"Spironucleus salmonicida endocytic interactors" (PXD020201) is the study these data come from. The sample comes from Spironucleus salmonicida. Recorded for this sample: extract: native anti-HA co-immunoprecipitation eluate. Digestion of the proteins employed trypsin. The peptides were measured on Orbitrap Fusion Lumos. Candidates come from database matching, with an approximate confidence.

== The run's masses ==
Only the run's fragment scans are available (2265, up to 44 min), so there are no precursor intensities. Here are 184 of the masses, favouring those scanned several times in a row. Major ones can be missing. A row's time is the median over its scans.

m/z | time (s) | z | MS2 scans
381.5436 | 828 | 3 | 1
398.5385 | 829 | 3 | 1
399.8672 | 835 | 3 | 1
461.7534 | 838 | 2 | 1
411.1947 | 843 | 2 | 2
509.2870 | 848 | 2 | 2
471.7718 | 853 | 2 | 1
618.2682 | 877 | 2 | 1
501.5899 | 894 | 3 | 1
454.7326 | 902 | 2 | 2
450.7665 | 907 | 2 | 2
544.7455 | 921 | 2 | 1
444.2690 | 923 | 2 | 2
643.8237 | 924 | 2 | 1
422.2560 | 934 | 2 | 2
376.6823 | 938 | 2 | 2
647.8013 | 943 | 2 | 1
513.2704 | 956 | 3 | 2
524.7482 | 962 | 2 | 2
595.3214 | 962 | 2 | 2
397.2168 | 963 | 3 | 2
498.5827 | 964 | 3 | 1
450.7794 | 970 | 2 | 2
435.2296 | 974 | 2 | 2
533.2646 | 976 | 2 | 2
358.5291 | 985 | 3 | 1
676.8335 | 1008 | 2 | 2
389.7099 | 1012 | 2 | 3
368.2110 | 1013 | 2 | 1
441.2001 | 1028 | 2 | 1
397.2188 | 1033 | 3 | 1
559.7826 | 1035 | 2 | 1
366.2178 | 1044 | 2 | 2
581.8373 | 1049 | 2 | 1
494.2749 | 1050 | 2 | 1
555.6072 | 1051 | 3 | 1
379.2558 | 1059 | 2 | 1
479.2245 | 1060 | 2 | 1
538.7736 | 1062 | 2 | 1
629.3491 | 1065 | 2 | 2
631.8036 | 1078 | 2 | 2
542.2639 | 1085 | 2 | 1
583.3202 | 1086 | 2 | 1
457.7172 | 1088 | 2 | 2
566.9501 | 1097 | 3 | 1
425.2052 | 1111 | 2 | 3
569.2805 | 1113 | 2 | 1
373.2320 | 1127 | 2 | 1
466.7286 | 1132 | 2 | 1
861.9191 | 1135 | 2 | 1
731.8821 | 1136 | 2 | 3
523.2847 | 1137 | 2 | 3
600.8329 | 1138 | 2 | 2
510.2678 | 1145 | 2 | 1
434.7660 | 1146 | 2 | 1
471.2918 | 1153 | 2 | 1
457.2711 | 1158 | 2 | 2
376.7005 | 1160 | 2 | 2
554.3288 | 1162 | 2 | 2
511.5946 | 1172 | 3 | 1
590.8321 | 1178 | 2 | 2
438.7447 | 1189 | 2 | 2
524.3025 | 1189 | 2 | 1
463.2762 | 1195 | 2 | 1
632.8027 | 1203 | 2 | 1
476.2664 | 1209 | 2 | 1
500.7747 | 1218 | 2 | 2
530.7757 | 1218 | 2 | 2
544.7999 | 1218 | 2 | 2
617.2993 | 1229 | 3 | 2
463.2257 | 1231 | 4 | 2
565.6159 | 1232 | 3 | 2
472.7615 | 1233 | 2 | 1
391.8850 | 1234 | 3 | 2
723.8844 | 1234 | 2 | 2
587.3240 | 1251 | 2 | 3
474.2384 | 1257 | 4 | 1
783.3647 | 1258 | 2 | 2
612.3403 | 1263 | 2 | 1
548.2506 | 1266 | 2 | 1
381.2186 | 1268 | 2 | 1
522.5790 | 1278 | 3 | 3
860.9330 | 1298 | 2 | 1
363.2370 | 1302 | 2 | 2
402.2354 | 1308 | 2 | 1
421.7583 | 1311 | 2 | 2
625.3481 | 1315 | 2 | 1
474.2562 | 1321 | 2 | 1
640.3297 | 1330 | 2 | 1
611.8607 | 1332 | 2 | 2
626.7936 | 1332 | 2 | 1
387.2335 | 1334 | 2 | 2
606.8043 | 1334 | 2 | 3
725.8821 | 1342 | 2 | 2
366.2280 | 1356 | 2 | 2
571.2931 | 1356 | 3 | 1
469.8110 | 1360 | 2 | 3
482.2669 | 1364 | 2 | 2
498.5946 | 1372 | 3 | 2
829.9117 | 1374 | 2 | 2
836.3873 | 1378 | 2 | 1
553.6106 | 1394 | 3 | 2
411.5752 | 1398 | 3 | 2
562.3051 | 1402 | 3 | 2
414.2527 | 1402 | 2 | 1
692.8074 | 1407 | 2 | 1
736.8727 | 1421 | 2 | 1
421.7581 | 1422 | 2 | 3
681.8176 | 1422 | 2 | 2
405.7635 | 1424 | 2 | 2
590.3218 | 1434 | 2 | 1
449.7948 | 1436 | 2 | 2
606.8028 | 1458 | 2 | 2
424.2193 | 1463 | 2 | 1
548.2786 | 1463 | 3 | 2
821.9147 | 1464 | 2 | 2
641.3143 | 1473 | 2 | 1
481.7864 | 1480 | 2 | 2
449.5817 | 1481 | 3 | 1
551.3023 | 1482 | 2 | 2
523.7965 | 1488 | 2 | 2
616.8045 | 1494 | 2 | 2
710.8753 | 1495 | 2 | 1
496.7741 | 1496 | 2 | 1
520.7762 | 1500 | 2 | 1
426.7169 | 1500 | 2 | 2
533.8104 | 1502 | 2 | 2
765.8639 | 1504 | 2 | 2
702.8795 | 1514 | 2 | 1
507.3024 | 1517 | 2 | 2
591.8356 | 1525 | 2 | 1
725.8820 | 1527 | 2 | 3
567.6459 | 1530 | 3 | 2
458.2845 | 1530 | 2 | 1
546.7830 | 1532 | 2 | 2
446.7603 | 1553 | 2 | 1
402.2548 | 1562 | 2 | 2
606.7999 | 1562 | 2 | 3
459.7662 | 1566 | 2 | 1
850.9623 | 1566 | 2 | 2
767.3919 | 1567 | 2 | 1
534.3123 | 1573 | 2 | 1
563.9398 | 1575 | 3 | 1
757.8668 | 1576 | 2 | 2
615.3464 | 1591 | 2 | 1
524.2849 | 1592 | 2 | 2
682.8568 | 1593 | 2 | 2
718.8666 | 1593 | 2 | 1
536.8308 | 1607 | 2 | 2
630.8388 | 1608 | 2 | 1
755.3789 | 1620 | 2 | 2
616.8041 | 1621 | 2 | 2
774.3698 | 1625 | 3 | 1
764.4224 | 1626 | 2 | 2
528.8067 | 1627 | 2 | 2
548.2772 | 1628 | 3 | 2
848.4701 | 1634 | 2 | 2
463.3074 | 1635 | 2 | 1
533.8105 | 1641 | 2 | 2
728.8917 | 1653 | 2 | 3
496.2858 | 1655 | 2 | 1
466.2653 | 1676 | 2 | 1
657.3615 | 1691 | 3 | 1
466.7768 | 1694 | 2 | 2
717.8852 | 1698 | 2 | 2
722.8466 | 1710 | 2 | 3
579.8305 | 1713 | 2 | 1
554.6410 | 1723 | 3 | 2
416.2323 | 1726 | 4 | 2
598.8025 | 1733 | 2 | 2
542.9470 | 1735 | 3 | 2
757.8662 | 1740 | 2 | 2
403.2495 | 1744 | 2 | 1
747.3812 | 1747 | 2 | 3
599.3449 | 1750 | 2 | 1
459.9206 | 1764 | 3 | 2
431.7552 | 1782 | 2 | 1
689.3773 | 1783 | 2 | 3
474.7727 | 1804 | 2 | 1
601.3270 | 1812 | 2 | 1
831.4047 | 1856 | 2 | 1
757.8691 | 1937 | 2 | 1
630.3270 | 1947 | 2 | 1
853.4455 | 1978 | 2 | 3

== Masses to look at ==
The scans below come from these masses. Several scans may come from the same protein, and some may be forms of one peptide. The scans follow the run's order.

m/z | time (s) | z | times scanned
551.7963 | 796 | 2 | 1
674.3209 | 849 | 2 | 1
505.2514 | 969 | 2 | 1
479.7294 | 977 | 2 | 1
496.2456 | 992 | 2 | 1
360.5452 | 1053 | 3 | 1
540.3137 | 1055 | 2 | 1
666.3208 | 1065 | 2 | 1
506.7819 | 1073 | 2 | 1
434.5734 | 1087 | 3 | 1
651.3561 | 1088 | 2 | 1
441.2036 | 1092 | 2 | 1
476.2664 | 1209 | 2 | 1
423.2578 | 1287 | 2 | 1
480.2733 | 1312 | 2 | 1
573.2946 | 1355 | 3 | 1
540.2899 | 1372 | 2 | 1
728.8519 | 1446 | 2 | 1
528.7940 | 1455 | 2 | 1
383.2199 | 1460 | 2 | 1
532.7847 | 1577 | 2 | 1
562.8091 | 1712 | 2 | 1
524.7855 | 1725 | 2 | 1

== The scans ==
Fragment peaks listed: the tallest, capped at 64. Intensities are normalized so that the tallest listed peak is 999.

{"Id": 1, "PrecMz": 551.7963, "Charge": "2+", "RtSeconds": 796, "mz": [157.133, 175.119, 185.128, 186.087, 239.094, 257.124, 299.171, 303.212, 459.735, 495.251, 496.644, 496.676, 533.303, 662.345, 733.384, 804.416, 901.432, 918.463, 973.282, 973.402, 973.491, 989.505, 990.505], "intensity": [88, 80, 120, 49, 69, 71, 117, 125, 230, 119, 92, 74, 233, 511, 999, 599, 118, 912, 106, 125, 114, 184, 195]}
Possible identities:
- LANAAETEKR: near certain, 99%
Protein: Outer-arm dynein gamma (SS50377_25678, A0A9P8RWI0)
Fragment assignments: 157.133 = a2, 175.119 = y1, 185.128 = b2, 186.087 = internal-AN, 257.124 = internal-ANA, 299.171 = b3, 303.212 = y2, 459.735 = y8(2+), 495.251 = y9(2+), 533.303 = y4, 662.345 = y5, 733.384 = y6, 804.416 = y7, 901.432 = y8-NH3, 918.463 = y8, 989.505 = y9, 990.505 = y9 M+1

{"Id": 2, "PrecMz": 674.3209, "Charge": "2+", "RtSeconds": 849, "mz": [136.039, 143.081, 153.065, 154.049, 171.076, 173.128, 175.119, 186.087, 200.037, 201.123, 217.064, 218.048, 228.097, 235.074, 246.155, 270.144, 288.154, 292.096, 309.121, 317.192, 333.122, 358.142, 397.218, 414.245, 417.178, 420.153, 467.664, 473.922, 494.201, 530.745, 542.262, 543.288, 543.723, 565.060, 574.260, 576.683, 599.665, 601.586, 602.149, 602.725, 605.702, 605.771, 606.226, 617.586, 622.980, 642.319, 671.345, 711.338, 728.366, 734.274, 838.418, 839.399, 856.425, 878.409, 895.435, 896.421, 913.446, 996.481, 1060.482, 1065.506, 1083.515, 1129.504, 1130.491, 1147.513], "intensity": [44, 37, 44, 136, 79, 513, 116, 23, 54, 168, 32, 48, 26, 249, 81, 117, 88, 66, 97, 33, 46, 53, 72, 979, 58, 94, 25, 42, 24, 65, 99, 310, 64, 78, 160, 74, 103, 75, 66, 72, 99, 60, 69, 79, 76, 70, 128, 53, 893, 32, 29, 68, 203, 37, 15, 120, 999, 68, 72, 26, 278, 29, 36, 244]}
Possible identities:
- SISM[Oxidation]GQGQEPAAR: near certain, 99%
Protein: Outer-arm dynein gamma (SS50377_25678, A0A9P8RWI0)
Fragment assignments: 143.081 = internal-AA, 173.128 = a2, 175.119 = y1, 186.087 = internal-GQ, 201.123 = b2, 217.064 = internal-SM[Oxidation]-H2O, 235.074 = internal-SM[Oxidation], 246.155 = y2, 270.144 = b3-H2O, 288.154 = b3, 292.096 = internal-SM[Oxidation]G, 317.192 = y3, 333.122 = internal-M[Oxidation]GQ, 397.218 = y4-NH3, 414.245 = y4, 417.178 = b4-H2O, 420.153 = internal-SM[Oxidation]GQ, 530.745 = y10(2+), 542.262 = y11-CH4SO(2+), 543.288 = y5, 574.260 = y11(2+), 642.319 = prec-CH4SO(2+), 671.345 = y6, 711.338 = y7-NH3, 728.366 = y7, 838.418 = y8-H2O, 839.399 = y8-NH3, 856.425 = y8, 895.435 = y9-H2O, 896.421 = y9-NH3, 913.446 = y9, 996.481 = y10-CH4SO, 1060.482 = y10, 1083.515 = y11-CH4SO, 1129.504 = y11-H2O, 1130.491 = y11-NH3, 1147.513 = y11

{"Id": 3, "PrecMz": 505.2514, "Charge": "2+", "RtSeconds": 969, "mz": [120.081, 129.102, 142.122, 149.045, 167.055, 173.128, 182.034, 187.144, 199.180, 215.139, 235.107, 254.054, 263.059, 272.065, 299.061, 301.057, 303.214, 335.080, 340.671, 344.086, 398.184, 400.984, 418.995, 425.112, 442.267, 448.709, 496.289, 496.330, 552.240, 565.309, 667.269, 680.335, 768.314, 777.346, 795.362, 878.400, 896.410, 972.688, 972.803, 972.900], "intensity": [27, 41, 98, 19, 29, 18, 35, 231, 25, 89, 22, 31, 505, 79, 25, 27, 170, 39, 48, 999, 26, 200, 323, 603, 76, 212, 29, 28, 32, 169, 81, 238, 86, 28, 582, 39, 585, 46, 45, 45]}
Possible identities:
- ITDDFDRK: near certain, 99%
Protein: Outer-arm dynein gamma (SS50377_25678, A0A9P8RWI0)
Fragment assignments: 120.081 = imm(F), 129.102 = y1-H2O, 187.144 = a2, 215.139 = b2, 303.214 = y2, 340.671 = y5(2+), 398.184 = y6(2+), 448.709 = y7(2+), 565.309 = y4, 680.335 = y5, 777.346 = y6-H2O, 795.362 = y6, 878.400 = y7-H2O, 896.410 = y7

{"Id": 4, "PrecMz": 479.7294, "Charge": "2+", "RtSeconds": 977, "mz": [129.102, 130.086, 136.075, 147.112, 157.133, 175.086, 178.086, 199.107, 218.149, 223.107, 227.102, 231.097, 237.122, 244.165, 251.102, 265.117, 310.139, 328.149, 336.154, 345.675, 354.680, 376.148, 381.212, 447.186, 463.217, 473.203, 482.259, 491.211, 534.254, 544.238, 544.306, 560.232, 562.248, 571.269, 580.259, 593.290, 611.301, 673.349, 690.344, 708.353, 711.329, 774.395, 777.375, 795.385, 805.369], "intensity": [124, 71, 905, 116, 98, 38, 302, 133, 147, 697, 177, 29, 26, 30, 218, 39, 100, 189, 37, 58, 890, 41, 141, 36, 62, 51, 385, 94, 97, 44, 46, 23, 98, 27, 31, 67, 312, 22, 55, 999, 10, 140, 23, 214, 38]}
Possible identities:
- YSPETYAK: near certain, 99%
Protein: Outer-arm dynein gamma (SS50377_25678, A0A9P8RWI0)
Fragment assignments: 129.102 = y1-H2O, 130.086 = y1-NH3, 136.075 = imm(Y), 147.112 = y1, 199.107 = internal-PE-CO, 218.149 = y2, 223.107 = a2, 227.102 = internal-PE, 231.097 = internal-ET, 237.122 = internal-TY-CO, 251.102 = b2, 265.117 = internal-TY, 310.139 = internal-PET-H2O, 328.149 = internal-PET, 336.154 = internal-TYA, 345.675 = y6-H2O(2+), 354.680 = y6(2+), 381.212 = y3, 482.259 = y4, 491.211 = internal-PETY, 560.232 = b5-H2O, 562.248 = internal-PETYA, 593.290 = y5-H2O, 611.301 = y5, 690.344 = y6-H2O, 708.353 = y6, 777.375 = y7-H2O, 795.385 = y7

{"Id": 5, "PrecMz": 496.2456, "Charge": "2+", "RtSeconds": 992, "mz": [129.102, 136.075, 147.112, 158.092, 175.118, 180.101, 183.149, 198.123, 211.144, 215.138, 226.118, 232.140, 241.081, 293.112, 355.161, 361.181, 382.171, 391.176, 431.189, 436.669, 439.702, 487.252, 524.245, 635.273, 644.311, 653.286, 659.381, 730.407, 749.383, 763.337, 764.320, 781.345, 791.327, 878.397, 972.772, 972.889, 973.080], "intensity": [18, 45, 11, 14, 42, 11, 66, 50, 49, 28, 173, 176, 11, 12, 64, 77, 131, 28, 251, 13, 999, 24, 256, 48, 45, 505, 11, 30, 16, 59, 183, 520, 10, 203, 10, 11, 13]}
Possible identities:
- LPQEYEGR: near certain, 99%
Protein: Outer-arm dynein gamma (SS50377_25678, A0A9P8RWI0)
Fragment assignments: 136.075 = imm(Y), 158.092 = y1-NH3, 175.118 = y1, 183.149 = a2, 198.123 = internal-PQ-CO, 211.144 = b2, 226.118 = internal-PQ, 232.140 = y2, 293.112 = internal-EY, 355.161 = internal-PQE, 361.181 = y3, 382.171 = y6-H2O(2+), 391.176 = y6(2+), 431.189 = y7-NH3(2+), 439.702 = y7(2+), 524.245 = y4, 635.273 = y5-H2O, 653.286 = y5, 763.337 = y6-H2O, 764.320 = y6-NH3, 781.345 = y6, 878.397 = y7

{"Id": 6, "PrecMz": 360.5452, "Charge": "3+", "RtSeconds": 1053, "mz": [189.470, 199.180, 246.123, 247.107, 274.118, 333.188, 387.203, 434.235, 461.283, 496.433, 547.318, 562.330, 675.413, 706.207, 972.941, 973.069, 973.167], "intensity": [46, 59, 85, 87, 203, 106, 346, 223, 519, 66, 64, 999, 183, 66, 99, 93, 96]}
Possible identities:
- QYIITGTRK: very likely, 90%
Protein: Outer-arm dynein gamma (SS50377_25678, A0A9P8RWI0)
Fragment assignments: 274.118 = b2-H2O, 387.203 = b3-H2O, 461.283 = y4, 562.330 = y5, 675.413 = y6

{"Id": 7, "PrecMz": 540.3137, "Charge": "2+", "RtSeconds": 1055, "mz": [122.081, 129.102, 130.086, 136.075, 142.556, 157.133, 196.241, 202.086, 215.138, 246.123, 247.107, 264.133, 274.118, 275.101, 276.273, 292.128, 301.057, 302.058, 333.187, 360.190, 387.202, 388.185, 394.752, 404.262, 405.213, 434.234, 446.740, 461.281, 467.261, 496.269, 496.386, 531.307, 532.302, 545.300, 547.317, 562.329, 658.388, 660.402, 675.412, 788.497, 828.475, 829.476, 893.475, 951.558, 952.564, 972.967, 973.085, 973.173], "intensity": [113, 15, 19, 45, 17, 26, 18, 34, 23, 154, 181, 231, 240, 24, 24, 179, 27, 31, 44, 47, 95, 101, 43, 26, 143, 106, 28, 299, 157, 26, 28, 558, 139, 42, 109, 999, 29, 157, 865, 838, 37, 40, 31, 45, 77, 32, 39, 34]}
Same neutral mass as scan 6, in a different charge state and at about the same time. Shared peaks include scan 6's y4, y5 and y6.
Possible identities:
- QYIITGTRK: near certain, 99%
Protein: Outer-arm dynein gamma (SS50377_25678, A0A9P8RWI0)
Fragment assignments: 129.102 = y1-H2O, 130.086 = y1-NH3, 136.075 = imm(Y), 215.138 = internal-IT, 264.133 = a2, 274.118 = b2-H2O, 275.101 = b2-NH3, 292.128 = b2, 387.202 = b3-H2O, 388.185 = b3-NH3, 394.752 = y7(2+), 404.262 = y3, 405.213 = b3, 461.281 = y4, 467.261 = b8(2+), 531.307 = prec-H2O(2+), 545.300 = y5-NH3, 562.329 = y5, 658.388 = y6-NH3, 675.412 = y6, 788.497 = y7, 951.558 = y8

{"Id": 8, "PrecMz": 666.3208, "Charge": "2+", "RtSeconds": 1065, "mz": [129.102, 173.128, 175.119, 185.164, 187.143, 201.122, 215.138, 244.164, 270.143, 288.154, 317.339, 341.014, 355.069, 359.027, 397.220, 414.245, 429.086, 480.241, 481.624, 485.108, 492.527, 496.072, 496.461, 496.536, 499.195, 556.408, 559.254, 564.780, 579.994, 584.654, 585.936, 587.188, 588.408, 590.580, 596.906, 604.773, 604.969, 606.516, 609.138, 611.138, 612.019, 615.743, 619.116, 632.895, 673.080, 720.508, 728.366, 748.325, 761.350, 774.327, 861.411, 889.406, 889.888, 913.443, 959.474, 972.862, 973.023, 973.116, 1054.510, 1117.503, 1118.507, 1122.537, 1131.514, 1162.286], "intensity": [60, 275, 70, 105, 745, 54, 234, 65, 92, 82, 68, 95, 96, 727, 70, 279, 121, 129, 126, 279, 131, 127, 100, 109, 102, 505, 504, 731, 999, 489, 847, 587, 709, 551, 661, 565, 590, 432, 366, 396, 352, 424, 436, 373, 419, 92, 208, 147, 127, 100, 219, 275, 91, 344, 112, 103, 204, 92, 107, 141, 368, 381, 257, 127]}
Relative to scan 2, the neutral mass is about 16.00 Da lighter. Recurring here: that scan's b2, b3, y1, y4, y7 and y9. Moved by the same mass: that scan's y11 to 1131.514.
Possible identities:
- SISMGQGQEPAAR: very likely, 90%
Protein: Outer-arm dynein gamma (SS50377_25678, A0A9P8RWI0)
Fragment assignments: 173.128 = a2, 175.119 = y1, 201.122 = b2, 270.143 = b3-H2O, 288.154 = b3, 397.220 = y4-NH3, 414.245 = y4, 728.366 = y7, 913.443 = y9, 1131.514 = y11

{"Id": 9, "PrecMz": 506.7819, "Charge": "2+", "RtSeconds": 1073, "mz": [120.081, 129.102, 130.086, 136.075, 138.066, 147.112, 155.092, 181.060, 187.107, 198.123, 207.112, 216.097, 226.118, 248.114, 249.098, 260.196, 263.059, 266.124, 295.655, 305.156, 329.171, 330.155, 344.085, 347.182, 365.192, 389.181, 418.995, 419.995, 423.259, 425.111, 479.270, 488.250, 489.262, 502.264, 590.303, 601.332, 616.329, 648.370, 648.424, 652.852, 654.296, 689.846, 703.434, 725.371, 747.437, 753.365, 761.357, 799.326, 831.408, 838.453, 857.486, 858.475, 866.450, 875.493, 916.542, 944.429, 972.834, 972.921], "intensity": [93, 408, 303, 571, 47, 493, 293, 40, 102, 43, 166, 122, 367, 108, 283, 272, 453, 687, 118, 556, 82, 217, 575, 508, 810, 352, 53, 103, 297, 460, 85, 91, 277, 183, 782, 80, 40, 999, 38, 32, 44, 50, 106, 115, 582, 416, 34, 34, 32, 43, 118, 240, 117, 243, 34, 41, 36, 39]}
Possible identities:
- HQVPQYLK: near certain, 99%
Protein: Outer-arm dynein gamma (SS50377_25678, A0A9P8RWI0)
Fragment assignments: 129.102 = y1-H2O, 130.086 = y1-NH3, 136.075 = imm(Y), 147.112 = y1, 198.123 = internal-PQ-CO, 226.118 = internal-PQ, 248.114 = b2-H2O, 249.098 = b2-NH3, 260.196 = y2, 266.124 = b2, 295.655 = b5(2+), 347.182 = b3-H2O, 365.192 = b3, 389.181 = internal-PQY, 423.259 = y3, 488.250 = internal-VPQY, 502.264 = internal-PQYL, 590.303 = b5, 648.370 = y5, 725.371 = a6, 747.437 = y6, 753.365 = b6, 838.453 = a7, 858.475 = y7-NH3, 866.450 = b7, 875.493 = y7

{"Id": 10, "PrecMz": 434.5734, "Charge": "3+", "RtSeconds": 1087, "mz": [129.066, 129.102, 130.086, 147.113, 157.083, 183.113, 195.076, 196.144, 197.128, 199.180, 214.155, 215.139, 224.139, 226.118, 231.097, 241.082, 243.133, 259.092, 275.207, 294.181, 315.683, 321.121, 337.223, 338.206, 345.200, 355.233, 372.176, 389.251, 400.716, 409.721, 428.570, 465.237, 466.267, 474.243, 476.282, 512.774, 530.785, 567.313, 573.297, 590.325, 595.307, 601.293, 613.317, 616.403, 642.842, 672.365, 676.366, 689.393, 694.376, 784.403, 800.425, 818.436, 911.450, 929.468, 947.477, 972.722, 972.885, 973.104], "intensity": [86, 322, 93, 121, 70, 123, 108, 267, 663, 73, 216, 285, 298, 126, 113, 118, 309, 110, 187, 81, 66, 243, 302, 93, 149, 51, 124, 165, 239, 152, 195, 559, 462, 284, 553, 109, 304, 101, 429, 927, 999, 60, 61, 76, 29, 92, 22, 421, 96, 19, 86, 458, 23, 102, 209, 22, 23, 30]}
Possible identities:
- QLLEEVNSNKK: near certain, 99%
Protein: Outer-arm dynein gamma (SS50377_25678, A0A9P8RWI0)
Fragment assignments: 129.102 = y1-H2O, 130.086 = y1-NH3, 147.113 = y1, 214.155 = a2, 215.139 = internal-LE-CO, 224.139 = b2-H2O, 231.097 = internal-EE-CO, 241.082 = internal-EE-H2O, 243.133 = internal-LE, 259.092 = internal-EE, 275.207 = y2, 337.223 = b3-H2O, 338.206 = b3-NH3, 345.200 = y6(2+), 355.233 = b3, 372.176 = internal-LEE, 389.251 = y3, 400.716 = y7-H2O(2+), 409.721 = y7(2+), 428.570 = prec-H2O(3+), 465.237 = y8-H2O(2+), 466.267 = b4-H2O, 474.243 = y8(2+), 476.282 = y4, 530.785 = y9(2+), 573.297 = y5-NH3, 590.325 = y5, 595.307 = b5-H2O, 613.317 = b5, 672.365 = y6-NH3, 689.393 = y6, 694.376 = b6-H2O, 800.425 = y7-H2O, 818.436 = y7, 929.468 = y8-H2O, 947.477 = y8

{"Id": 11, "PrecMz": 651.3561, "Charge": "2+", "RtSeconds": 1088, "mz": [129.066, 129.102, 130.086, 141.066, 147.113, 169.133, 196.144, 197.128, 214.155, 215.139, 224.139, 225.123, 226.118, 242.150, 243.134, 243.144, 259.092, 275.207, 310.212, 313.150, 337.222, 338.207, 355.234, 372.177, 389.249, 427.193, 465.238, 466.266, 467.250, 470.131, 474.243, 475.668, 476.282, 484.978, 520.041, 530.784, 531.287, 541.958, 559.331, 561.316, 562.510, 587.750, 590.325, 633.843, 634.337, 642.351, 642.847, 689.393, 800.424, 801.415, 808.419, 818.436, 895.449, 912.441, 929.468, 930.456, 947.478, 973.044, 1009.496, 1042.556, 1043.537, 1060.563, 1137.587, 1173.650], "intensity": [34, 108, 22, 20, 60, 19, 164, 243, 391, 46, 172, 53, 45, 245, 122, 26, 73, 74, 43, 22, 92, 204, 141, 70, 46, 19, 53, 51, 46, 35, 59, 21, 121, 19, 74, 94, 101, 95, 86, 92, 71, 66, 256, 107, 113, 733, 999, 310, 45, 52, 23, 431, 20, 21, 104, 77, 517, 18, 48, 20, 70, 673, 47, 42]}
Same neutral mass as scan 10, at another charge and at about the same time. Shared peaks include that scan's y3, y4, y5, y6, y7, y8, y8(2+) and y9(2+).
Possible identities:
- QLLEEVNSNKK: near certain, 99%
Protein: Outer-arm dynein gamma (SS50377_25678, A0A9P8RWI0)
Fragment assignments: 129.102 = y1-H2O, 130.086 = y1-NH3, 147.113 = y1, 214.155 = a2, 215.139 = internal-LE-CO, 224.139 = b2-H2O, 225.123 = b2-NH3, 242.150 = b2, 243.134 = internal-LE, 243.144 = internal-NK, 259.092 = internal-EE, 275.207 = y2, 337.222 = b3-H2O, 338.207 = b3-NH3, 355.234 = b3, 372.177 = internal-LEE, 389.249 = y3, 465.238 = y8-H2O(2+), 466.266 = b4-H2O, 467.250 = b4-NH3, 474.243 = y8(2+), 476.282 = y4, 530.784 = y9(2+), 531.287 = y9(2+) M+1, 590.325 = y5, 642.351 = prec-H2O(2+), 642.847 = prec-NH3(2+), 689.393 = y6, 800.424 = y7-H2O, 801.415 = y7-NH3, 808.419 = b7-H2O, 818.436 = y7, 895.449 = b8-H2O, 929.468 = y8-H2O, 930.456 = y8-NH3, 947.478 = y8, 1009.496 = b9-H2O, 1042.556 = y9-H2O, 1043.537 = y9-NH3, 1060.563 = y9, 1137.587 = b10-H2O, 1173.650 = y10

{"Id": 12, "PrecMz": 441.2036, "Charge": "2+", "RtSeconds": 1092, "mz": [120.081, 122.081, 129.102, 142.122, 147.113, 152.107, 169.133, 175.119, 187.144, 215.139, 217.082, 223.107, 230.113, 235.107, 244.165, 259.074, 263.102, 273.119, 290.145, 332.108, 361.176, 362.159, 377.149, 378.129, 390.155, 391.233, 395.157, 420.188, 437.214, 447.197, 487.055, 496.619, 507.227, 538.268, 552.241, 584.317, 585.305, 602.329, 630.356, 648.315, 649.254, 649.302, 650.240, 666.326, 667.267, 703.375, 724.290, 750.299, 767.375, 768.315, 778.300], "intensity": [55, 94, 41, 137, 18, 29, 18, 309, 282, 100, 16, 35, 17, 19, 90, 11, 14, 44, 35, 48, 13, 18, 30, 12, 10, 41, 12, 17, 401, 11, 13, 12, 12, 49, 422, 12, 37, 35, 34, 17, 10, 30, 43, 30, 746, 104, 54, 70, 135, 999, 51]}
Compared with scan 3, the neutral mass is about 128.10 Da lighter. Recurring here: that scan's b2. Moved by the same mass: that scan's y2 to 175.119 (y1 here), y4 to 437.214 (y3 here), y5 to 552.241 (y4 here), y6 to 667.267 (y5 here), y7 to 768.315 (y6 here).
Possible identities:
- ITDDFDR: near certain, 99%
Protein: Outer-arm dynein gamma (SS50377_25678, A0A9P8RWI0)
Fragment assignments: 120.081 = imm(F), 175.119 = y1, 187.144 = a2, 215.139 = b2, 217.082 = internal-TD, 235.107 = internal-DF-CO, 263.102 = internal-DF, 273.119 = y2-NH3, 290.145 = y2, 332.108 = internal-TDD, 378.129 = internal-DDF, 420.188 = y3-NH3, 437.214 = y3, 552.241 = y4, 649.254 = y5-H2O, 650.240 = y5-NH3, 667.267 = y5, 750.299 = y6-H2O, 768.315 = y6
Probably mixed in: ITQM[Oxidation]FPK, 2+, precursor 440.73. Ions: 147.113 = y1, 244.165 = y2, 391.233 = y3, 538.268 = y4, 666.326 = y5, 767.375 = y6

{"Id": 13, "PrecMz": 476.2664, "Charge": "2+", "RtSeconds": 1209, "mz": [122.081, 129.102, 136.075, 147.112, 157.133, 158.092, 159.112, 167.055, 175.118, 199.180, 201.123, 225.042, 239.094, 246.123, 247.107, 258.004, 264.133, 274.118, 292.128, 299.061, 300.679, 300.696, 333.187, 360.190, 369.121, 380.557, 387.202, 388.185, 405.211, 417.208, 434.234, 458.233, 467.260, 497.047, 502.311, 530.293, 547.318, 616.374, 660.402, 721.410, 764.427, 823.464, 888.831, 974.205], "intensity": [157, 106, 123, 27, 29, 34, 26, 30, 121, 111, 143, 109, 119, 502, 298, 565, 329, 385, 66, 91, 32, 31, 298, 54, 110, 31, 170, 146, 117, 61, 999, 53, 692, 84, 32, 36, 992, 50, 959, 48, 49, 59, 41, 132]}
Compared with scan 7, the neutral mass is about 128.09 Da lighter. Recurring here: that scan's b2 and b3. Moved by the same mass: that scan's y4 to 333.187 (y3 here), y5 to 434.234 (y4 here), y6 to 547.318 (y5 here), y7 to 660.402 (y6 here), y8 to 823.464 (y7 here).
Possible identities:
- QYIITGTR: near certain, 99%
Protein: Outer-arm dynein gamma (SS50377_25678, A0A9P8RWI0)
Fragment assignments: 136.075 = imm(Y), 158.092 = y1-NH3, 175.118 = y1, 264.133 = a2, 274.118 = b2-H2O, 292.128 = b2, 333.187 = y3, 387.202 = b3-H2O, 388.185 = b3-NH3, 405.211 = b3, 417.208 = y4-NH3, 434.234 = y4, 467.260 = prec-H2O(2+), 530.293 = y5-NH3, 547.318 = y5, 660.402 = y6, 823.464 = y7

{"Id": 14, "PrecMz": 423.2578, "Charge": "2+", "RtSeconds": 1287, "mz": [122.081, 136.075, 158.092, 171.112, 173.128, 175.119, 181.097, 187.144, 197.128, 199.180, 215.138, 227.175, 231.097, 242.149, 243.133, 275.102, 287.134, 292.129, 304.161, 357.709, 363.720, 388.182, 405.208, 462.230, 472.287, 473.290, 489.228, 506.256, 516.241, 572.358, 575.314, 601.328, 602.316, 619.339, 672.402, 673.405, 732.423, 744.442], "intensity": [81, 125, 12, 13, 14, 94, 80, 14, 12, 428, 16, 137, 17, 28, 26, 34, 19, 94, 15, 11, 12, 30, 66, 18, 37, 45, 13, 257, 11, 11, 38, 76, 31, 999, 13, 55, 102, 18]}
Possible identities:
- LILTTER: near certain, 99%
Protein: Outer-arm dynein gamma (SS50377_25678, A0A9P8RWI0)
Fragment assignments: 158.092 = y1-NH3, 175.119 = y1, 187.144 = internal-LT-CO, 197.128 = internal-LT-H2O, 199.180 = a2, 215.138 = internal-LT, 227.175 = b2, 231.097 = internal-TE, 287.134 = y2-NH3, 304.161 = y2, 357.709 = y6-H2O(2+), 388.182 = y3-NH3, 405.208 = y3, 489.228 = y4-NH3, 506.256 = y4, 601.328 = y5-H2O, 602.316 = y5-NH3, 619.339 = y5, 732.423 = y6

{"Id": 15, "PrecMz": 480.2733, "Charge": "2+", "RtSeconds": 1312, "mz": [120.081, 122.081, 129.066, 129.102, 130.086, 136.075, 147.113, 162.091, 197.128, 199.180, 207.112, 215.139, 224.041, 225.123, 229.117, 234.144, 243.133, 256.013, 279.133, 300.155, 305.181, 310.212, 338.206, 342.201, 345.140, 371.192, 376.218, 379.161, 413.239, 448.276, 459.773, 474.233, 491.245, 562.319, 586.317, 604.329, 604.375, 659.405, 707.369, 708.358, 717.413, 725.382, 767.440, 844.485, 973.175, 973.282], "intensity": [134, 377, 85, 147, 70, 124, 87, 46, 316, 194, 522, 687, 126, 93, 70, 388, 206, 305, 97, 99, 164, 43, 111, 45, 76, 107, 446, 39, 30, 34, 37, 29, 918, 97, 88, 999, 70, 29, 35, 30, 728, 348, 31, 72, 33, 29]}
Possible identities:
- EIIIDAASK: near certain, 99%
Protein: Outer-arm dynein gamma (SS50377_25678, A0A9P8RWI0)
Fragment assignments: 129.102 = y1-H2O, 130.086 = y1-NH3, 147.113 = y1, 215.139 = a2, 225.123 = b2-H2O, 229.117 = internal-ID, 234.144 = y2, 243.133 = b2, 300.155 = internal-IDA, 305.181 = y3, 338.206 = b3-H2O, 342.201 = internal-IID, 345.140 = internal-DAAS, 371.192 = internal-IDAA, 376.218 = y4, 413.239 = internal-IIDA, 491.245 = y5, 586.317 = y6-H2O, 604.329 = y6, 717.413 = y7

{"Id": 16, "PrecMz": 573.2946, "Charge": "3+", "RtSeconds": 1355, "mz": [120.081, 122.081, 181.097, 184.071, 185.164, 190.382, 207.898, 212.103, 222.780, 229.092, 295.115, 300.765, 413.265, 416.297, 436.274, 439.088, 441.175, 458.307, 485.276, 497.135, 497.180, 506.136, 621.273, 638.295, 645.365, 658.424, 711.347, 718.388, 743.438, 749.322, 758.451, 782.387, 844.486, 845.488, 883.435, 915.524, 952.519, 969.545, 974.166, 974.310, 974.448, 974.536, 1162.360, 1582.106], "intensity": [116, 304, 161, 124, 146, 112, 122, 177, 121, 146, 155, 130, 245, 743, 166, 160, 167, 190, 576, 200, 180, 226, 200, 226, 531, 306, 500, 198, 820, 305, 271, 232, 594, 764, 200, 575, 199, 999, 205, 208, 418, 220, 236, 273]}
Possible identities:
- M[Oxidation]PTFGAQPNINDIRK: very likely, 90%
Protein: Outer-arm dynein gamma (SS50377_25678, A0A9P8RWI0)
Fragment assignments: 120.081 = imm(F), 181.097 = b2-CH4SO, 416.297 = y3, 485.276 = y8(2+), 621.273 = b6, 645.365 = y5, 749.322 = b7, 758.451 = y6, 952.519 = y8-NH3, 969.545 = y8

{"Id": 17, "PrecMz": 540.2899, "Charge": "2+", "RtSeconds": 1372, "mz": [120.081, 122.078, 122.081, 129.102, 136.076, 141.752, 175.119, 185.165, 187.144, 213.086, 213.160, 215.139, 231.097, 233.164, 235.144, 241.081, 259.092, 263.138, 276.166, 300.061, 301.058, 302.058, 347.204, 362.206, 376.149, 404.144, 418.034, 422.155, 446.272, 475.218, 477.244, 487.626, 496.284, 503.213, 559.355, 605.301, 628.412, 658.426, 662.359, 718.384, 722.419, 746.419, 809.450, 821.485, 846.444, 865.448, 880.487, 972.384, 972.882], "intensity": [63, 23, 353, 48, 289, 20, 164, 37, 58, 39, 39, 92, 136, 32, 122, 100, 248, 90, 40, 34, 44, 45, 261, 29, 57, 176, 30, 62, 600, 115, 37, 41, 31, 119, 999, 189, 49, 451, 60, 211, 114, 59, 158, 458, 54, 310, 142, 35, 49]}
Possible identities:
- EEYVIVATR: near certain, 99%
Protein: Outer-arm dynein gamma (SS50377_25678, A0A9P8RWI0)
Fragment assignments: 136.076 = imm(Y), 175.119 = y1, 185.165 = internal-VI-CO, 213.160 = internal-VI, 231.097 = a2, 235.144 = internal-YV-CO, 241.081 = b2-H2O, 259.092 = b2, 263.138 = internal-YV, 276.166 = y2, 347.204 = y3, 404.144 = b3-H2O, 422.155 = b3, 446.272 = y4, 503.213 = b4-H2O, 559.355 = y5, 658.426 = y6, 821.485 = y7

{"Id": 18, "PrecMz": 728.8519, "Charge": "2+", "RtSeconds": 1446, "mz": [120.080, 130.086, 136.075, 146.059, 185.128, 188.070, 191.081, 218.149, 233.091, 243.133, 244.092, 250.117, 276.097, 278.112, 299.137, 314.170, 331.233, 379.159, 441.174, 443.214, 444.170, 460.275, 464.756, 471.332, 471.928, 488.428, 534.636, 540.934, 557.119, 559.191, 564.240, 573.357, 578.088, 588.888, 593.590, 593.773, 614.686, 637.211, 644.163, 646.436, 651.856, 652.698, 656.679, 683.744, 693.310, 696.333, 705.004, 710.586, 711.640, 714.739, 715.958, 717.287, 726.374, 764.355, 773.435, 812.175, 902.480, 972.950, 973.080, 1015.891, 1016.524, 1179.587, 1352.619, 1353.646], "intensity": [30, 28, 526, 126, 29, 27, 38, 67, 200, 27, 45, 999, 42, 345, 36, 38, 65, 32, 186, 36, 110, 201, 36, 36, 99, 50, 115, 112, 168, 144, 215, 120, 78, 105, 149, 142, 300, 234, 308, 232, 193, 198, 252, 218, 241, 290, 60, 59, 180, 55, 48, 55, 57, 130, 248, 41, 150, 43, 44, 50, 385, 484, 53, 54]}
Possible identities:
- NYYNEEAIEIAK: near certain, 99%
Protein: Outer-arm dynein gamma (SS50377_25678, A0A9P8RWI0)
Fragment assignments: 130.086 = y1-NH3, 136.075 = imm(Y), 185.128 = internal-AI, 218.149 = y2, 243.133 = internal-IE, 244.092 = internal-NE, 250.117 = a2, 278.112 = b2, 314.170 = internal-EAI, 331.233 = y3, 441.174 = b3, 443.214 = internal-EEAI, 444.170 = internal-NEEA, 460.275 = y4, 573.357 = y5, 773.435 = y7, 902.480 = y8, 1016.524 = y9, 1179.587 = y10

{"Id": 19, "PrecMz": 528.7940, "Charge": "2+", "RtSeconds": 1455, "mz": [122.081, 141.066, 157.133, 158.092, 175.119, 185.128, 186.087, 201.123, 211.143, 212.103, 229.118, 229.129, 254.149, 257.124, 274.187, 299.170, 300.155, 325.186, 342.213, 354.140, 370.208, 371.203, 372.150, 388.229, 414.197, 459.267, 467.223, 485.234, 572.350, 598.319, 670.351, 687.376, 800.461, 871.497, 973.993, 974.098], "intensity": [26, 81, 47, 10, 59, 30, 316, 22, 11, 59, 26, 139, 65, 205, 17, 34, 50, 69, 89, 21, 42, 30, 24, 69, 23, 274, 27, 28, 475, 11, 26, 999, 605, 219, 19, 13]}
Possible identities:
- GGAALDLANVR: near certain, 99%
Protein: Outer-arm dynein gamma (SS50377_25678, A0A9P8RWI0)
Fragment assignments: 157.133 = internal-AL-CO, 158.092 = a3, 175.119 = y1, 185.128 = internal-AL, 186.087 = b3, 201.123 = internal-LD-CO, 229.118 = internal-LD, 229.129 = a4, 257.124 = b4, 274.187 = y2, 299.170 = internal-LAN, 300.155 = internal-ALD, 342.213 = a5, 370.208 = b5, 371.203 = y3-NH3, 388.229 = y3, 414.197 = internal-DLAN, 459.267 = y4, 467.223 = b6-H2O, 485.234 = b6, 572.350 = y5, 598.319 = b7, 670.351 = y6-NH3, 687.376 = y6, 800.461 = y7, 871.497 = y8

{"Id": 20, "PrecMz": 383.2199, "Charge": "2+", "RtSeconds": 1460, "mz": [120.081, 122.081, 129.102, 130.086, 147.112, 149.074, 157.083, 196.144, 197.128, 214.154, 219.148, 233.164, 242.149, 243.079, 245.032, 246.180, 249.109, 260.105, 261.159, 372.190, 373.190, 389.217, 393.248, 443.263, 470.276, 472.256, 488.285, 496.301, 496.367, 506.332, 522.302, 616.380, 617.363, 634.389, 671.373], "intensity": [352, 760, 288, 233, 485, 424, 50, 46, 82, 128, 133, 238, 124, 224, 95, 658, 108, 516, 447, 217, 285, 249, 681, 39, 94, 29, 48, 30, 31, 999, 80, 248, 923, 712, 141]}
Possible identities: no confident match

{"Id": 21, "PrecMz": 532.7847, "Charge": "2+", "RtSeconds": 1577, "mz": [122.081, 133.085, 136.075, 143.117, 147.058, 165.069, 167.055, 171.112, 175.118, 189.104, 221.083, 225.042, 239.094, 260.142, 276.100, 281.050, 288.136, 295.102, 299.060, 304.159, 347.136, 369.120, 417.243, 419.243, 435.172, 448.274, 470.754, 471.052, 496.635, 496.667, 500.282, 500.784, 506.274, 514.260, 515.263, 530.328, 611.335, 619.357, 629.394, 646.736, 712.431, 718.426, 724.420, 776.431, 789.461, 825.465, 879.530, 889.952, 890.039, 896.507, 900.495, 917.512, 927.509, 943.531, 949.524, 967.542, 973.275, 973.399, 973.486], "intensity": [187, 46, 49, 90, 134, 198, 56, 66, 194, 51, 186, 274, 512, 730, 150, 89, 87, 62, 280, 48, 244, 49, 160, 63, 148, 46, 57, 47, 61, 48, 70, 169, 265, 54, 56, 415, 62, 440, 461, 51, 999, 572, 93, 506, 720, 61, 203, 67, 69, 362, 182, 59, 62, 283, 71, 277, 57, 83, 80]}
Possible identities:
- M[Oxidation]QAVLSMIR: near certain, 99%
Protein: Outer-arm dynein gamma (SS50377_25678, A0A9P8RWI0)
Fragment assignments: 175.118 = y1, 276.100 = b2, 347.136 = b3, 419.243 = y3, 500.784 = prec-CH4SO(2+), 506.274 = y4, 619.357 = y5, 718.426 = y6, 789.461 = y7, 900.495 = y8-NH3, 917.512 = y8

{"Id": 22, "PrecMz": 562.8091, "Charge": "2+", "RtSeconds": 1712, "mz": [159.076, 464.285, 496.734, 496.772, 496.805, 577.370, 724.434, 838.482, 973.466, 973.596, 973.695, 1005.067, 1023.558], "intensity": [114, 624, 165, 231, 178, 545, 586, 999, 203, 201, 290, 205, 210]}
Possible identities:
- TGQNFIFAVK: near certain, 99%
Protein: Outer-arm dynein gamma (SS50377_25678, A0A9P8RWI0)
Fragment assignments: 159.076 = b2, 464.285 = y4, 577.370 = y5, 724.434 = y6, 838.482 = y7, 1023.558 = y9

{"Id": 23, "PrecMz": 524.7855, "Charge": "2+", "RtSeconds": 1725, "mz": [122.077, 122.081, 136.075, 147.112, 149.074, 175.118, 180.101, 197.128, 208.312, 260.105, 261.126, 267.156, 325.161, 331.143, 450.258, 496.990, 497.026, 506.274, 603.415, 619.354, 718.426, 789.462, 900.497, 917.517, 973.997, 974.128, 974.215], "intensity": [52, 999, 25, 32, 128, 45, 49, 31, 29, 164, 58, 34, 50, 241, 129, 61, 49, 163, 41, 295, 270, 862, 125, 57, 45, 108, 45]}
Against scan 21, this peptide measures about 16.00 Da lighter. Shared peaks include that scan's y1, y4, y5, y6, y7 and y8. Moved by the same mass: scan 21's b2 to 260.105, b3 to 331.143.
Possible identities:
- MQAVLSMIR: near certain, 99%
Protein: Outer-arm dynein gamma (SS50377_25678, A0A9P8RWI0)
Fragment assignments: 175.118 = y1, 260.105 = b2, 331.143 = b3, 450.258 = y8-H2O(2+), 506.274 = y4, 619.354 = y5, 718.426 = y6, 789.462 = y7, 900.497 = y8-NH3, 917.517 = y8

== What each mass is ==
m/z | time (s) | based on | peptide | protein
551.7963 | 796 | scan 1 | LANAAETEKR | Outer-arm dynein gamma (A0A9P8RWI0)
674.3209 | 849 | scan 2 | SISM[Oxidation]GQGQEPAAR | Outer-arm dynein gamma (A0A9P8RWI0)
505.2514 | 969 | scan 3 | ITDDFDRK | Outer-arm dynein gamma (A0A9P8RWI0)
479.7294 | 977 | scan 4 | YSPETYAK | Outer-arm dynein gamma (A0A9P8RWI0)
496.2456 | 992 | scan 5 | LPQEYEGR | Outer-arm dynein gamma (A0A9P8RWI0)
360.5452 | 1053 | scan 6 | QYIITGTRK | Outer-arm dynein gamma (A0A9P8RWI0)
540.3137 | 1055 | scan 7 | QYIITGTRK | Outer-arm dynein gamma (A0A9P8RWI0)
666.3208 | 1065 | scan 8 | SISMGQGQEPAAR | Outer-arm dynein gamma (A0A9P8RWI0)
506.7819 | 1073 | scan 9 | HQVPQYLK | Outer-arm dynein gamma (A0A9P8RWI0)
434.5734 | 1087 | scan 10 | QLLEEVNSNKK | Outer-arm dynein gamma (A0A9P8RWI0)
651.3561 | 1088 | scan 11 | QLLEEVNSNKK | Outer-arm dynein gamma (A0A9P8RWI0)
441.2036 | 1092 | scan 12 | ITDDFDR | Outer-arm dynein gamma (A0A9P8RWI0)
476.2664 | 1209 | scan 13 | QYIITGTR | Outer-arm dynein gamma (A0A9P8RWI0)
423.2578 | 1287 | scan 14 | LILTTER | Outer-arm dynein gamma (A0A9P8RWI0)
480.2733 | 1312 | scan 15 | EIIIDAASK | Outer-arm dynein gamma (A0A9P8RWI0)
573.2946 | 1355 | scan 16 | M[Oxidation]PTFGAQPNINDIRK | Outer-arm dynein gamma (A0A9P8RWI0)
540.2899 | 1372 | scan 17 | EEYVIVATR | Outer-arm dynein gamma (A0A9P8RWI0)
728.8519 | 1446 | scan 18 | NYYNEEAIEIAK | Outer-arm dynein gamma (A0A9P8RWI0)
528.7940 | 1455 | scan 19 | GGAALDLANVR | Outer-arm dynein gamma (A0A9P8RWI0)
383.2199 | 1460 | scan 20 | not assigned | -
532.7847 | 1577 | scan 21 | M[Oxidation]QAVLSMIR | Outer-arm dynein gamma (A0A9P8RWI0)
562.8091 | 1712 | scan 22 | TGQNFIFAVK | Outer-arm dynein gamma (A0A9P8RWI0)
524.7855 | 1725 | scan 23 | MQAVLSMIR | Outer-arm dynein gamma (A0A9P8RWI0)

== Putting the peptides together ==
- Scans 1, 2, 3, 4, 5, 6, 7, 8, 9, 10, 11, 12, 13, 14, 15, 16, 17, 18, 19, 21, 22 and 23: 18 peptides of Outer-arm dynein gamma (SS50377_25678, A0A9P8RWI0). These scans cover residues 3817-3825, 3853-3860, 3895-3905, 3949-3958, 3964-3972, 4071-4081, 4120-4139, 4232-4244, 4335-4341, 4464-4471, 4499-4513, 4589-4596, 4619-4627, 4777-4785 and 4830-4839 of its 4861 residues.